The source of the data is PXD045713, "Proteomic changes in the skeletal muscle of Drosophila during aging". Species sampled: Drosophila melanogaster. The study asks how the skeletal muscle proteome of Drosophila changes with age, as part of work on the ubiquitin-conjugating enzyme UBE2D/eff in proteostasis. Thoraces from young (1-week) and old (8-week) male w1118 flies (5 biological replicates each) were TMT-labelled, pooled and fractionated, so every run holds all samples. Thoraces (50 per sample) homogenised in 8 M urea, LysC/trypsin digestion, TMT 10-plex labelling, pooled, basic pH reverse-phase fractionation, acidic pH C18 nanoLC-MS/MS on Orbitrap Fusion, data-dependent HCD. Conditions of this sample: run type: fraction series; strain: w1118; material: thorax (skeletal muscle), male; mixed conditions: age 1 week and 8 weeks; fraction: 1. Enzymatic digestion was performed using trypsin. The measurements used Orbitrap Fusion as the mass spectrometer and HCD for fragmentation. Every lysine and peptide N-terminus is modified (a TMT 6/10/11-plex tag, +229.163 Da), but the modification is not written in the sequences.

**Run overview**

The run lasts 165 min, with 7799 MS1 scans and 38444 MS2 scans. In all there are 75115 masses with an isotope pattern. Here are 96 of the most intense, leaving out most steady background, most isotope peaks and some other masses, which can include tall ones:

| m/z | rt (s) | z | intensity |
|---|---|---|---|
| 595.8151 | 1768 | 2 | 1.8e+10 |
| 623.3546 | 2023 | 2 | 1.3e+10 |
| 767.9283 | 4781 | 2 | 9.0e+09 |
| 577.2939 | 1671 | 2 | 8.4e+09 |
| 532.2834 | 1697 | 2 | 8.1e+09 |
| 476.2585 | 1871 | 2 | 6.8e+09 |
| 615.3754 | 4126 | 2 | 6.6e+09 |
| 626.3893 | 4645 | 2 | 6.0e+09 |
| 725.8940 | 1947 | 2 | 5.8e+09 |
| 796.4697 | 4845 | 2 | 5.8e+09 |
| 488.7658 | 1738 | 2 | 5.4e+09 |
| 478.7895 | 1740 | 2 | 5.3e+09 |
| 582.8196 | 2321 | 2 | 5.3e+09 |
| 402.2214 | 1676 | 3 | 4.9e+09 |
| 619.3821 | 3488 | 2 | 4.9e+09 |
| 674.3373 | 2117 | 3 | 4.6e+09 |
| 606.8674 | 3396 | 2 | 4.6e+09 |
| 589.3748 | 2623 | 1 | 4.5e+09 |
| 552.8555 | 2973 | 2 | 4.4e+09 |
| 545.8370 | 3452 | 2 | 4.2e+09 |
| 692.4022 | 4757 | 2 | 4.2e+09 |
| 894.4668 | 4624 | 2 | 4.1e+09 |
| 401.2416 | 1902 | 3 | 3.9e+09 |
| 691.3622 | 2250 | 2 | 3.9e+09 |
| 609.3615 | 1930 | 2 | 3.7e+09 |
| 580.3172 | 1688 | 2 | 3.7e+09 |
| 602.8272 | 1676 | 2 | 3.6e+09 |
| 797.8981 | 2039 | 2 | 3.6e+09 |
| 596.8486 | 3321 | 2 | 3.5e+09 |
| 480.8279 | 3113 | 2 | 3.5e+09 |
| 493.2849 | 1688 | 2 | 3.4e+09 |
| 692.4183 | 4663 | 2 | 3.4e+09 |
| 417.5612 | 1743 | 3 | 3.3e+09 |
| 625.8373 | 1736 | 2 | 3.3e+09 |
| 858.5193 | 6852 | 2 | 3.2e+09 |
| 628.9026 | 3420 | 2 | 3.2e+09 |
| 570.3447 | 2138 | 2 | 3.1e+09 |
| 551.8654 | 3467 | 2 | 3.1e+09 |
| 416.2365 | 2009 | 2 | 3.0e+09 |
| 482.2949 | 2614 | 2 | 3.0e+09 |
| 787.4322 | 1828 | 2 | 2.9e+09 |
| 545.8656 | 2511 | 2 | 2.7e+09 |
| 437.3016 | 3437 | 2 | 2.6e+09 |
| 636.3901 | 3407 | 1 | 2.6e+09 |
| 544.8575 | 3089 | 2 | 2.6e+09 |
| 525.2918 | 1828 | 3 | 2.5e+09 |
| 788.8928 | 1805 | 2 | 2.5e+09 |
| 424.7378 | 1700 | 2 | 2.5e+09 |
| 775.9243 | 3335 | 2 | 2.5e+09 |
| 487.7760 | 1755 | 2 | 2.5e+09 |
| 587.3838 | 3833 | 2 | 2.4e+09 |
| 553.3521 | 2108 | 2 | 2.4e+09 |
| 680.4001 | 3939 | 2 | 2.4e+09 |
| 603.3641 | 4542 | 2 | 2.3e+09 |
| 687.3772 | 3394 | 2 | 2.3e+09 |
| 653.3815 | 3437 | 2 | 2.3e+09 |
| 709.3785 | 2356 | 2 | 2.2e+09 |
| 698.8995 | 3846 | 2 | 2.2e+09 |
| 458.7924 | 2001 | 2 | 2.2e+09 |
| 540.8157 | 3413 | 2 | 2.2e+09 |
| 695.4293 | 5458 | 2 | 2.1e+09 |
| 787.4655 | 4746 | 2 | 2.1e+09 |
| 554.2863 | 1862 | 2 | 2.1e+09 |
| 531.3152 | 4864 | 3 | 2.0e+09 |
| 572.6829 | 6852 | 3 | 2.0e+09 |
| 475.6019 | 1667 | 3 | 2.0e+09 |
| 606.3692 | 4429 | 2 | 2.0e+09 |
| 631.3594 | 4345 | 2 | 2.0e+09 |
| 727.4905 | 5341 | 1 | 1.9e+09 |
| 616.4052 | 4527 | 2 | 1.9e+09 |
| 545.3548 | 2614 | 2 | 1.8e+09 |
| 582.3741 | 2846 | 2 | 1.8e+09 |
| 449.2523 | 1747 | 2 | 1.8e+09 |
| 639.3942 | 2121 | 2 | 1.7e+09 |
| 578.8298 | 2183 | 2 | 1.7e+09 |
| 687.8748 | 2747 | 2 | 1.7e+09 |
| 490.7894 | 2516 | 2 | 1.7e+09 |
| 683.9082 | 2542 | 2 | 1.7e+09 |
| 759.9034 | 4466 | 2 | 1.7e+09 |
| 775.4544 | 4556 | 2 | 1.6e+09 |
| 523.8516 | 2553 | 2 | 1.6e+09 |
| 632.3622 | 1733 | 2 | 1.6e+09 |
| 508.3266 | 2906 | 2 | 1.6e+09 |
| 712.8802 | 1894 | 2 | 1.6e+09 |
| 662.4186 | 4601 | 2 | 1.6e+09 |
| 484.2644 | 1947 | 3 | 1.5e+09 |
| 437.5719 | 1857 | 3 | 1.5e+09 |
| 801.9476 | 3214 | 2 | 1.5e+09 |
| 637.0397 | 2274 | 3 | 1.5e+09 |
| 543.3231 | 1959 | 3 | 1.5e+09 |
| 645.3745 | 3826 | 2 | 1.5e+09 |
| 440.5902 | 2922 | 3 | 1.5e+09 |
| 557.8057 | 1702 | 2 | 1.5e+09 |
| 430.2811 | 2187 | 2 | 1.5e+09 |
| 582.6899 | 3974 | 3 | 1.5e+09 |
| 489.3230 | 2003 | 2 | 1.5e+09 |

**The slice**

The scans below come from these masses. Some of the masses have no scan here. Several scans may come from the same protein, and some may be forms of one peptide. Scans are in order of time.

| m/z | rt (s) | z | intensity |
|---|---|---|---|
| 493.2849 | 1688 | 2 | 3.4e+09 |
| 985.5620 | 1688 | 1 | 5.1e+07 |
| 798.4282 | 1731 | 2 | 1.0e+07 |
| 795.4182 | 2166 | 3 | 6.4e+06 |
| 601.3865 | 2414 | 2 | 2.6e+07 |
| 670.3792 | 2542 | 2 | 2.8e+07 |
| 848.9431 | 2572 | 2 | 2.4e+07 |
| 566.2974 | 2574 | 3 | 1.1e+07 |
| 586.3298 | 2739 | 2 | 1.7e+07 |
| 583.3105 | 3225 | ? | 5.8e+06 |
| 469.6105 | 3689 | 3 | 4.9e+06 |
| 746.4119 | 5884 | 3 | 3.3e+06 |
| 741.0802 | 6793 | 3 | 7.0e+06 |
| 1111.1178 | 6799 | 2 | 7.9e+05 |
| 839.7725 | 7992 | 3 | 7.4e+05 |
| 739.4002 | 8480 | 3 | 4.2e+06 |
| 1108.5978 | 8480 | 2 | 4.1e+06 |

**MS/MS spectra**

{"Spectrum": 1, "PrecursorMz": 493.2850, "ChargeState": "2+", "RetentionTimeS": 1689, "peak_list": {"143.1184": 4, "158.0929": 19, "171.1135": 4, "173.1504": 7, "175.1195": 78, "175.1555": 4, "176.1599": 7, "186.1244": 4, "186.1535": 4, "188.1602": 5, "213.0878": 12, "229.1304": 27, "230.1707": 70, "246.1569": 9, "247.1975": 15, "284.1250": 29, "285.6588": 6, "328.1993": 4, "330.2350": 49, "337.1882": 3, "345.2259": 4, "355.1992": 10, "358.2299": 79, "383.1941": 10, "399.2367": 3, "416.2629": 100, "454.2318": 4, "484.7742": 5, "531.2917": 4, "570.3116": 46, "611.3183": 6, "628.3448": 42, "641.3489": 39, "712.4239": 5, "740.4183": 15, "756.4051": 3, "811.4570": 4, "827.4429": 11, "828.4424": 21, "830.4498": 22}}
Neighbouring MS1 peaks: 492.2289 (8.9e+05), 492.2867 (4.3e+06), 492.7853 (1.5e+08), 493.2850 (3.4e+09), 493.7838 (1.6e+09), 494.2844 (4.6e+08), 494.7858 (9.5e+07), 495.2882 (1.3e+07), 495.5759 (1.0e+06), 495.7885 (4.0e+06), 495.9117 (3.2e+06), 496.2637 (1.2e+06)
Ion assignments:
175.1195  y1 +R
246.1569  y2 +A
345.2259  y3 +V
416.2629  y4 +A
531.2917  y5 +D
628.3448  y6 +P
358.2299  b1 +Q
570.3116  b3 +PD
641.3489  b4 +A
740.4183  b5 +V
811.4570  b6 +A
158.0929  y1-NH3
229.1304  y2-NH3
328.1993  y3-NH3
399.2367  y4-NH3
611.3183  y6-NH3
330.2350  a1
712.4239  a5
484.7742  p-NH3^2
143.1184  int(AV-CO)
171.1135  int(AV)
213.0878  int(PD)
284.1250  int(PDA)
383.1941  int(PDAV)
454.2318  int(PDAVA)
230.1707  whole tag
Best hit: QPDAVAR
Probability: 99%

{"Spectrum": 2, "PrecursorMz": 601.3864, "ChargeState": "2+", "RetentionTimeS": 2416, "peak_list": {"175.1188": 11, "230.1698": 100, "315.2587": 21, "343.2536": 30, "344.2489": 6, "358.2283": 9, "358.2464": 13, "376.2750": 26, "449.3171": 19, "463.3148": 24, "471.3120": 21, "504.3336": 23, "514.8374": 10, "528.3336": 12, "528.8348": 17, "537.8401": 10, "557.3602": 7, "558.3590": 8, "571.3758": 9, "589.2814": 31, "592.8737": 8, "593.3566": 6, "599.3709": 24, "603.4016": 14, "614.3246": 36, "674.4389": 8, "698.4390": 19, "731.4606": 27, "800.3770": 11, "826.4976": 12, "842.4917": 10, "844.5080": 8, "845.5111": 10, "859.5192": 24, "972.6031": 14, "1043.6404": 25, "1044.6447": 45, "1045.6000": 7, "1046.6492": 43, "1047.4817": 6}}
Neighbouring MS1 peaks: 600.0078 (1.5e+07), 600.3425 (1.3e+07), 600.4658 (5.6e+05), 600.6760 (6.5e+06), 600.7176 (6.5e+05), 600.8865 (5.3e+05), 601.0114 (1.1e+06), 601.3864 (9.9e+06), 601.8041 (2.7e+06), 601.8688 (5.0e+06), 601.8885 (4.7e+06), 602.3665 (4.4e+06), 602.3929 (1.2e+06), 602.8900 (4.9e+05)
Ion assignments:
376.2750  y1 +K
504.3336  y2 +Q
603.4016  y3 +V
674.4389  y4 +A
731.4606  y5 +G
859.5192  y6 +Q
343.2536  b1 +L
471.3120  b2 +Q
528.3336  b3 +G
599.3709  b4 +A
698.4390  b5 +V
826.4976  b6 +Q
842.4917  y6-NH3
315.2587  a1
571.3758  a4
592.8737  p-NH3^2
230.1698  whole tag
Best hit: LQGAVQK
Probability: 99%

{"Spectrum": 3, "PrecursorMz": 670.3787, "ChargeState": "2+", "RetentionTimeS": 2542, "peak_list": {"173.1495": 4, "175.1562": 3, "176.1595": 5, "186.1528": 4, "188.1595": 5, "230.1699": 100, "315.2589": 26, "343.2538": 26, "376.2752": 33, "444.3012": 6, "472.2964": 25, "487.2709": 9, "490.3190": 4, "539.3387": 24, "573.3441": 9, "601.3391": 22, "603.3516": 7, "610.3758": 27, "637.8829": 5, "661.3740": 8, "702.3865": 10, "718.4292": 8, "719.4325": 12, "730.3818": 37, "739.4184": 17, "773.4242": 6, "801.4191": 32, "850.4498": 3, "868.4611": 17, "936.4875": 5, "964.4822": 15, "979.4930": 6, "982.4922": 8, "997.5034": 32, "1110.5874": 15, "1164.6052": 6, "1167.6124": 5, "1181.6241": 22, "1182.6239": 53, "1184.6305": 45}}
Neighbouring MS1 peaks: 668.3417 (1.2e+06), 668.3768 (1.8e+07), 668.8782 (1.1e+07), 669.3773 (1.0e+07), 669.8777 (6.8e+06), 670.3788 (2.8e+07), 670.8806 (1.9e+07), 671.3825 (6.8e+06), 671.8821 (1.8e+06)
Ion assignments:
376.2752  y1 +K
539.3387  y2 +Y
610.3758  y3 +A
739.4184  y4 +E
868.4611  y5 +E
997.5034  y6 +E
343.2538  b1 +I
472.2964  b2 +E
601.3391  b3 +E
730.3818  b4 +E
801.4191  b5 +A
964.4822  b6 +Y
850.4498  y5-H2O
979.4930  y6-H2O
315.2589  a1
444.3012  a2
573.3441  a3
702.3865  a4
773.4242  a5
936.4875  a6
661.3740  p-H2O^2
230.1699  whole tag
Best hit: IEEEAYK
Probability: 99%

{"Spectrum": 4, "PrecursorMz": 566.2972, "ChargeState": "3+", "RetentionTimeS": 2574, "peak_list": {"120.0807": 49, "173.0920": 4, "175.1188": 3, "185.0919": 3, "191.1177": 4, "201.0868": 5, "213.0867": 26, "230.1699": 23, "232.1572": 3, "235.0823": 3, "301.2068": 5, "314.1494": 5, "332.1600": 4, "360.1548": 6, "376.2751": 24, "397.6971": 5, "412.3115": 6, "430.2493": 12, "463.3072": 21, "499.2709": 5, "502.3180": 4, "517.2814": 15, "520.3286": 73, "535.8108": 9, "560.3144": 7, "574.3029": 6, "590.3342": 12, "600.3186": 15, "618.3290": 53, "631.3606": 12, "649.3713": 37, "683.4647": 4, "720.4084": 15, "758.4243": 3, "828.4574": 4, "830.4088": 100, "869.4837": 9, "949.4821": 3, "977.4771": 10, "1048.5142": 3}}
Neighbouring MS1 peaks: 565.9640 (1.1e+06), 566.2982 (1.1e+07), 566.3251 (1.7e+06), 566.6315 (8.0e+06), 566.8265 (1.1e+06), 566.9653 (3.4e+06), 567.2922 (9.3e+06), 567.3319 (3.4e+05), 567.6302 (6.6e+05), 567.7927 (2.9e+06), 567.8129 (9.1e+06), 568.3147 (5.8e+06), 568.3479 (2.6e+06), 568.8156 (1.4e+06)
Ion assignments:
376.2751  y1 +K
463.3072  y2 +S
232.1572  y2^2
520.3286  y3 +G
649.3713  y4 +E
720.4084  y5 +A
301.2068  b1 +A
430.2493  b2 +E
517.2814  b3 +S
618.3290  b4 +T
830.4088  b6 +PD
977.4771  b7 +F
1048.5142  b8 +A
502.3180  y3-H2O
631.3606  y4-H2O
499.2709  b3-H2O
600.3186  b4-H2O
590.3342  a4
949.4821  a7
173.0920  int(AE-CO)
185.0919  int(PD-CO)
201.0868  int(AE)
213.0867  int(PD)
360.1548  int(PDF)
120.0807  Imm-F
230.1699  whole tag
Best hit: AESTPDFAEGSK
Probability: 99%

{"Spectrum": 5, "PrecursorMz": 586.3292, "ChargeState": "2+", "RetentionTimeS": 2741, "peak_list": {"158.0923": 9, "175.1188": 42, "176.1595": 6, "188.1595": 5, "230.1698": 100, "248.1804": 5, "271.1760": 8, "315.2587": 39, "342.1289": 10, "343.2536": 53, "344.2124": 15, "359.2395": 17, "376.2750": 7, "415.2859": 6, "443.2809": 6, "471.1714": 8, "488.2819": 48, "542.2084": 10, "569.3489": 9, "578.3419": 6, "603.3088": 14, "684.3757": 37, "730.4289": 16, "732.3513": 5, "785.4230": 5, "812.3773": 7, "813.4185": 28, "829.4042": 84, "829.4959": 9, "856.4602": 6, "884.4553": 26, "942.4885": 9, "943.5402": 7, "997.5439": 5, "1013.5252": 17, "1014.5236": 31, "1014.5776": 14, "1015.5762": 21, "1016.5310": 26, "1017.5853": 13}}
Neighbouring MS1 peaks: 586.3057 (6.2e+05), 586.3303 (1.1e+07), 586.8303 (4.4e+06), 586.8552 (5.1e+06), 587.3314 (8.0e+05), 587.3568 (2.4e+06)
Ion assignments:
175.1188  y1 +R
359.2395  y3 +AL
488.2819  y4 +E
603.3088  y5 +D
732.3513  y6 +E
829.4042  y7 +P
343.2536  b1 +L
569.3489  b3 +PE
684.3757  b4 +D
813.4185  b5 +E
884.4553  b6 +A
997.5439  b7 +L
158.0923  y1-NH3
271.1760  y2-NH3
812.3773  y7-NH3
315.2587  a1
785.4230  a5
856.4602  a6
342.1289  int(PED)
471.1714  int(PEDE)
542.2084  int(PEDEA)
230.1698  whole tag
Best hit: LPEDEALR
Probability: 99%

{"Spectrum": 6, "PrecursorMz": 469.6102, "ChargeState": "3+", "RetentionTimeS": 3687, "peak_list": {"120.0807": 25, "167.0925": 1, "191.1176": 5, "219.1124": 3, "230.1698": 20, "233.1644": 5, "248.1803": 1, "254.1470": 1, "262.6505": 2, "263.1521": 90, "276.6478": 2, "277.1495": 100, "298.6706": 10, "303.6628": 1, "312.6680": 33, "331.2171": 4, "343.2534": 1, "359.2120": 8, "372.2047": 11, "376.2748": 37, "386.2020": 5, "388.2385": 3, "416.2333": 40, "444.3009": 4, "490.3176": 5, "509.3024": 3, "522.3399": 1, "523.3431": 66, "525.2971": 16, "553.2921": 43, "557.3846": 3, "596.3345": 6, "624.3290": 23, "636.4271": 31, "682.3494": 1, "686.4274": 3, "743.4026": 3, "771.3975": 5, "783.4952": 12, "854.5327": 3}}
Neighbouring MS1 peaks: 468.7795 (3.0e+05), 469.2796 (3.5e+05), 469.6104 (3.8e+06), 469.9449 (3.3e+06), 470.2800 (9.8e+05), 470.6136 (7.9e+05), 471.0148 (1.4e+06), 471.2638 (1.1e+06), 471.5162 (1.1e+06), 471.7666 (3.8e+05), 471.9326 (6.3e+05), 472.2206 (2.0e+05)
Ion assignments:
376.2748  y1 +K
523.3431  y2 +F
636.4271  y3 +L
783.4952  y4 +F
854.5327  y5 +A
359.2120  b1 +E
416.2333  b2 +G
553.2921  b3 +H
277.1495  b3^2
624.3290  b4 +A
312.6680  b4^2
771.3975  b5 +F
386.2020  b5^2
303.6628  b4-H2O^2
331.2171  a1
388.2385  a2
525.2971  a3
596.3345  a4
743.4026  a5
191.1176  int(AF-CO)
219.1124  int(AF)
120.0807  Imm-F
230.1698  whole tag
Best hit: EGHAFLFK
Probability: 99%

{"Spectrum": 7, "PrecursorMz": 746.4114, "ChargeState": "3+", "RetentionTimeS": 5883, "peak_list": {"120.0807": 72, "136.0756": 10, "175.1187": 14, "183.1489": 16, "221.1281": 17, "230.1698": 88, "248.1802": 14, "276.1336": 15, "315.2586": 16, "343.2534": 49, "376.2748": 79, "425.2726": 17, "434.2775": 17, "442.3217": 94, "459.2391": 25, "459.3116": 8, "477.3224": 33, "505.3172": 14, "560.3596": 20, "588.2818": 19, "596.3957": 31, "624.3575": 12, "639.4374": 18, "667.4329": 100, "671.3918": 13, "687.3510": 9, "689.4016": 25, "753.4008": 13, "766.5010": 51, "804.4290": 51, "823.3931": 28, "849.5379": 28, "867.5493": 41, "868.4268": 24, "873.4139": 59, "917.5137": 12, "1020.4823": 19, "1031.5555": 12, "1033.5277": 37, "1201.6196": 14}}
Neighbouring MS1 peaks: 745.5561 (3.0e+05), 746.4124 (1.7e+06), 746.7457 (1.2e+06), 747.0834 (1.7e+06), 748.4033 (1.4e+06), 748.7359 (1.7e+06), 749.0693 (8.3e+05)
Ion assignments:
376.2748  y1 +K
477.3224  y2 +T
624.3575  y3 +M[Oxidation]
753.4008  y4 +E
868.4268  y5 +D
343.2534  b1 +I
442.3217  b2 +V
596.3957  b4 +PG
667.4329  b5 +A
766.5010  b6 +V
867.5493  b7 +T
459.3116  y2-H2O
560.3596  y3-CH4SO
689.4016  y4-CH4SO
804.4290  y5-CH4SO
917.5137  y6-CH4SO
1031.5555  y7-CH4SO
849.5379  b7-H2O
315.2586  a1
639.4374  a5
276.1336  int(FQ)
120.0807  Imm-F
230.1698  whole tag
Best hit: IVPGAVTFQNIDEM[Oxidation]TK
Probability: 99%

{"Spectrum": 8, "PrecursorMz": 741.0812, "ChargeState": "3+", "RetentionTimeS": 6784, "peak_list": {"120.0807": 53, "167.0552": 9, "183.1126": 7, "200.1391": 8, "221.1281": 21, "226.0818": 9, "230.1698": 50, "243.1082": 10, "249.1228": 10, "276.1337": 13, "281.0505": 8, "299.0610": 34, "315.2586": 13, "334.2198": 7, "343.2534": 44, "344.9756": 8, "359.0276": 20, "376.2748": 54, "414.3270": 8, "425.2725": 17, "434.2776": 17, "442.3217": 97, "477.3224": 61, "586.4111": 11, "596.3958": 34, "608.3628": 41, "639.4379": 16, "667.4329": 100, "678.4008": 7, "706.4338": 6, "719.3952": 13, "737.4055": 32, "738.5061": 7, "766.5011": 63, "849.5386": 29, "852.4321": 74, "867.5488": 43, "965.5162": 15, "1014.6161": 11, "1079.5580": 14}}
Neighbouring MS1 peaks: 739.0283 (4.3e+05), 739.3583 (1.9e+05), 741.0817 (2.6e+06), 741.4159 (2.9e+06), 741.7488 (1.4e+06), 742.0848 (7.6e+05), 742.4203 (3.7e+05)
Against scan 7, the neutral mass is about 15.99 Da lighter. The peaks in common include that scan's b1, b2, b4, b5, b6, b7, y1 and y2. Moved by the same mass: scan 7's y3 to 608.3628, y4 to 737.4055, y5 to 852.4321.
Ion assignments:
376.2748  y1 +K
477.3224  y2 +T
608.3628  y3 +M
737.4055  y4 +E
852.4321  y5 +D
965.5162  y6 +I
1079.5580  y7 +N
343.2534  b1 +I
442.3217  b2 +V
596.3958  b4 +PG
667.4329  b5 +A
766.5011  b6 +V
867.5488  b7 +T
1014.6161  b8 +F
719.3952  y4-H2O
849.5386  b7-H2O
315.2586  a1
414.3270  a2
639.4379  a5
738.5061  a6
221.1281  int(TF-CO)
243.1082  int(QN)
249.1228  int(TF)
276.1337  int(FQ)
120.0807  Imm-F
230.1698  whole tag
Best hit: IVPGAVTFQNIDEMTK
Probability: 99%

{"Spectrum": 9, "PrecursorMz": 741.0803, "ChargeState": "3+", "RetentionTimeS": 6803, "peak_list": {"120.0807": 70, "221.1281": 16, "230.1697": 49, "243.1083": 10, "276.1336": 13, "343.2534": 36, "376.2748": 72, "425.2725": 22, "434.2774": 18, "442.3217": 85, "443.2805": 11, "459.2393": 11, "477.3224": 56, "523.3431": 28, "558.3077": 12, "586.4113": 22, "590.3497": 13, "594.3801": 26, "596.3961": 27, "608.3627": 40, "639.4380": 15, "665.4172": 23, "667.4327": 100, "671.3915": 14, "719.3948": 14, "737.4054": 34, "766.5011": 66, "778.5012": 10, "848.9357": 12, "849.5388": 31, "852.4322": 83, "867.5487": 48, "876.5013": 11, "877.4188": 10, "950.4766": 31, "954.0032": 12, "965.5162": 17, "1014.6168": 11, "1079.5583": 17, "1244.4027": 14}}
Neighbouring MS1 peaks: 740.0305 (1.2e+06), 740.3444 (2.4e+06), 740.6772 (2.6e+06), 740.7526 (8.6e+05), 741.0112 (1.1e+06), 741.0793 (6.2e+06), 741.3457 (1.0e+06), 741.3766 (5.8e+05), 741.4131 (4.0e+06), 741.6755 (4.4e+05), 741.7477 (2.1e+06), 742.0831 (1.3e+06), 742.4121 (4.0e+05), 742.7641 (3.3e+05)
Same precursor as scan 8 and at about the same time. The peaks in common include that scan's b8, y1, y2, y3, y4, y5, y6 and y7.
Ion assignments:
376.2748  y1 +K
477.3224  y2 +T
608.3627  y3 +M
737.4054  y4 +E
852.4322  y5 +D
965.5162  y6 +I
1079.5583  y7 +N
343.2534  b1 +I
442.3217  b2 +V
596.3961  b4 +PG
667.4327  b5 +A
766.5011  b6 +V
867.5487  b7 +T
1014.6168  b8 +F
590.3497  y3-H2O
719.3948  y4-H2O
849.5388  b7-H2O
639.4380  a5
243.1083  int(QN)
276.1336  int(FQ)
120.0807  Imm-F
230.1697  whole tag
Best hit: IVPGAVTFQNIDEMTK
Probability: 99%

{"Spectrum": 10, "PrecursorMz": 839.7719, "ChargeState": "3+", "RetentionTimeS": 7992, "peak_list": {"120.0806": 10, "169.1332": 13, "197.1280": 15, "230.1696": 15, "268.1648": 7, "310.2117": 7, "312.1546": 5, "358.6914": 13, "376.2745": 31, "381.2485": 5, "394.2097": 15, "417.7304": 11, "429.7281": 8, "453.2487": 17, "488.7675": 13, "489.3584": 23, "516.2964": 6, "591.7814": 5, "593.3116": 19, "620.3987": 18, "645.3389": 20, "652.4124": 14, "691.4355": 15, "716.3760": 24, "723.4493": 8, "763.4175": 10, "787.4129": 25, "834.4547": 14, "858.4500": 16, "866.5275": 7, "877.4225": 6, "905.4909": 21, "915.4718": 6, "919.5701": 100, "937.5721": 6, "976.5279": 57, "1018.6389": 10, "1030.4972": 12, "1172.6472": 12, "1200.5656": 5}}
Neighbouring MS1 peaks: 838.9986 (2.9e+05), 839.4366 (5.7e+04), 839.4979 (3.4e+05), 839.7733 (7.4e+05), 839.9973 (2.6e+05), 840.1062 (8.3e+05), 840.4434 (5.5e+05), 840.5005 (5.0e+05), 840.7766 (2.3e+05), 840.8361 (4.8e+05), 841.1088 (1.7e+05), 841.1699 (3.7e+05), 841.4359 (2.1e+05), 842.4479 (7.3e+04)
Ion assignments:
376.2745  y1 +K
489.3584  y2 +L
620.3987  y3 +M
691.4355  y4 +A
937.5721  y6 +VF
516.2964  b4
645.3389  b5 +E
716.3760  b6 +A
787.4129  b7 +A
858.4500  b8 +A
915.4718  b9 +G
1030.4972  b10 +D
1200.5656  b12-H2O
120.0806  Imm-F
230.1696  whole tag
Best hit: GSAAEAAAGDTSFSQVFAMLK
Probability: 99%

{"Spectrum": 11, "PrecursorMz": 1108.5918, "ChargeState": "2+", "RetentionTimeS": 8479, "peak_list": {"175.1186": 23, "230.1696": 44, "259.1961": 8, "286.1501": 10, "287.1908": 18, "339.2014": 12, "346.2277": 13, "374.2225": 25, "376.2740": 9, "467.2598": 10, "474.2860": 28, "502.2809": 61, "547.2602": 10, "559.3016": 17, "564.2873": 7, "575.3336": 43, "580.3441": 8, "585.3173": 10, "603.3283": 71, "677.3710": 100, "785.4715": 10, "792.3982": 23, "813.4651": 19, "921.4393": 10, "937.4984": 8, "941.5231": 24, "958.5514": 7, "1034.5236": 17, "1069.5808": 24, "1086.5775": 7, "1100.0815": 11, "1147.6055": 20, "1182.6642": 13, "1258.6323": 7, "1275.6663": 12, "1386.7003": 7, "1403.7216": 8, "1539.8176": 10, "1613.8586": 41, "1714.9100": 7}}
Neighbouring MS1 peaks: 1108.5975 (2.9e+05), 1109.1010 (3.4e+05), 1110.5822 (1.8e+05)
Ion assignments:
175.1186  y1 +R
564.2873  y4 +NFQ
677.3710  y5 +I
792.3982  y6 +D
921.4393  y7 +E
1034.5236  y8 +L
1147.6055  y9 +L
1275.6663  y10 +Q
1403.7216  y11 +Q
1613.8586  y13 +PL
1714.9100  y14 +T
287.1908  b1 +G
374.2225  b2 +S
502.2809  b3 +Q
603.3283  b4 +T
813.4651  b6 +PL
941.5231  b7 +Q
1069.5808  b8 +Q
1182.6642  b9 +L
1539.8176  b12 +LED
286.1501  y2-NH3
547.2602  y4-NH3
1258.6323  y10-NH3
1386.7003  y11-NH3
585.3173  b4-H2O
259.1961  a1
346.2277  a2
474.2860  a3
575.3336  a4
785.4715  a6
1100.0815  p-NH3^2
339.2014  int(PLQ)
467.2598  int(PLQQ)
580.3441  int(PLQQL)
230.1696  whole tag
Best hit: GSQTPLQQLLEDINFQR
Probability: 99%

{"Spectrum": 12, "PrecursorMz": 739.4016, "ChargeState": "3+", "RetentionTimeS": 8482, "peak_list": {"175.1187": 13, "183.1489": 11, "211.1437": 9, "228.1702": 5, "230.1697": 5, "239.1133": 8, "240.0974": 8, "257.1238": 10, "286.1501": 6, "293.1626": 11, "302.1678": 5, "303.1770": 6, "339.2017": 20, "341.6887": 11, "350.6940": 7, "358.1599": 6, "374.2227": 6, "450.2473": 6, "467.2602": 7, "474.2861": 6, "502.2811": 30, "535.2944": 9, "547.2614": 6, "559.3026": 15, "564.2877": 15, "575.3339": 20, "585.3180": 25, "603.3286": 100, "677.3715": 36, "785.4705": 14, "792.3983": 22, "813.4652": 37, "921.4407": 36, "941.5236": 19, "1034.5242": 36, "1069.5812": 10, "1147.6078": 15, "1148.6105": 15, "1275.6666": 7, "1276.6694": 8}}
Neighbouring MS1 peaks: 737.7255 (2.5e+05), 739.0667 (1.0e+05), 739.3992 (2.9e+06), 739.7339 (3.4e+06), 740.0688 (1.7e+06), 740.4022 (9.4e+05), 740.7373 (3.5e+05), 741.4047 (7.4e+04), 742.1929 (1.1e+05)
The same neutral mass as scan 11, in a different charge state and at about the same time. Recurring here: scan 11's y1, y4, y5, y6, y7, y8, y9 and y10.
Ion assignments:
175.1187  y1 +R
303.1770  y2 +Q
450.2473  y3 +F
564.2877  y4 +N
677.3715  y5 +I
792.3983  y6 +D
921.4407  y7 +E
1034.5242  y8 +L
1147.6078  y9 +L
1275.6666  y10 +Q
374.2227  b2 +GS
502.2811  b3 +Q
603.3286  b4 +T
813.4652  b6 +PL
941.5236  b7 +Q
1069.5812  b8 +Q
286.1501  y2-NH3
547.2614  y4-NH3
585.3180  b4-H2O
474.2861  a3
575.3339  a4
785.4705  a6
183.1489  int(PL-CO)
211.1437  int(PL)
257.1238  int(QQ)
339.2017  int(PLQ)
358.1599  int(LED)
467.2602  int(PLQQ)
230.1697  whole tag
1148.6105  y9 M+1
1276.6694  y10 M+1
Best hit: GSQTPLQQLLEDINFQR
Probability: 99%

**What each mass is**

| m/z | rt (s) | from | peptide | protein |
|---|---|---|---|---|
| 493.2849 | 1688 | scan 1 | QPDAVAR | ND-30 |
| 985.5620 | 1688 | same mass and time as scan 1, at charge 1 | QPDAVAR | ND-30 |
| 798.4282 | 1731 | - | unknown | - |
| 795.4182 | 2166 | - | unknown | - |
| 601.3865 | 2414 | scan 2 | LQGAVQK | Atg7 |
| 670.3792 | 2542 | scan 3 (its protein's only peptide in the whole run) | IEEEAYK | norpA (rests on one peptide) |
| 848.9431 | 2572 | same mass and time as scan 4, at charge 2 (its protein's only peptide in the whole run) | AESTPDFAEGSK | CSN1b (rests on one peptide) |
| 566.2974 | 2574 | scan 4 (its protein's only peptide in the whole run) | AESTPDFAEGSK | CSN1b (rests on one peptide) |
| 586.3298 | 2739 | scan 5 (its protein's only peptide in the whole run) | LPEDEALR | Kdm5 (rests on one peptide) |
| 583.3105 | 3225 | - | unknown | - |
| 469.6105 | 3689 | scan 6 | EGHAFLFK | Atg7 |
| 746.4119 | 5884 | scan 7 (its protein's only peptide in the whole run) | IVPGAVTFQNIDEM[Oxidation]TK | Multiplexin, isoform R (M9ND55) (rests on one peptide) |
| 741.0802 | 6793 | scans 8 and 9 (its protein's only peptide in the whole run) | IVPGAVTFQNIDEMTK | Multiplexin, isoform R (M9ND55) (rests on one peptide) |
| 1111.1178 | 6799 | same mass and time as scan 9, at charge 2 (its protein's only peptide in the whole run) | IVPGAVTFQNIDEMTK | Multiplexin, isoform R (M9ND55) (rests on one peptide) |
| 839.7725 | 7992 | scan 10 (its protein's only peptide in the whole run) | GSAAEAAAGDTSFSQVFAMLK | tyf (rests on one peptide) |
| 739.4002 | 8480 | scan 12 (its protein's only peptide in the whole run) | GSQTPLQQLLEDINFQR | SD21944p (Q8MSQ2) (rests on one peptide) |
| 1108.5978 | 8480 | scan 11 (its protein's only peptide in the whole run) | GSQTPLQQLLEDINFQR | SD21944p (Q8MSQ2) (rests on one peptide) |

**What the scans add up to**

- Scans 2 and 6: 2 peptides of Ubiquitin-like modifier-activating enzyme ATG7 (Atg7, Q7JY94). These scans cover residues 154-160 and 637-644 of its 684 residues.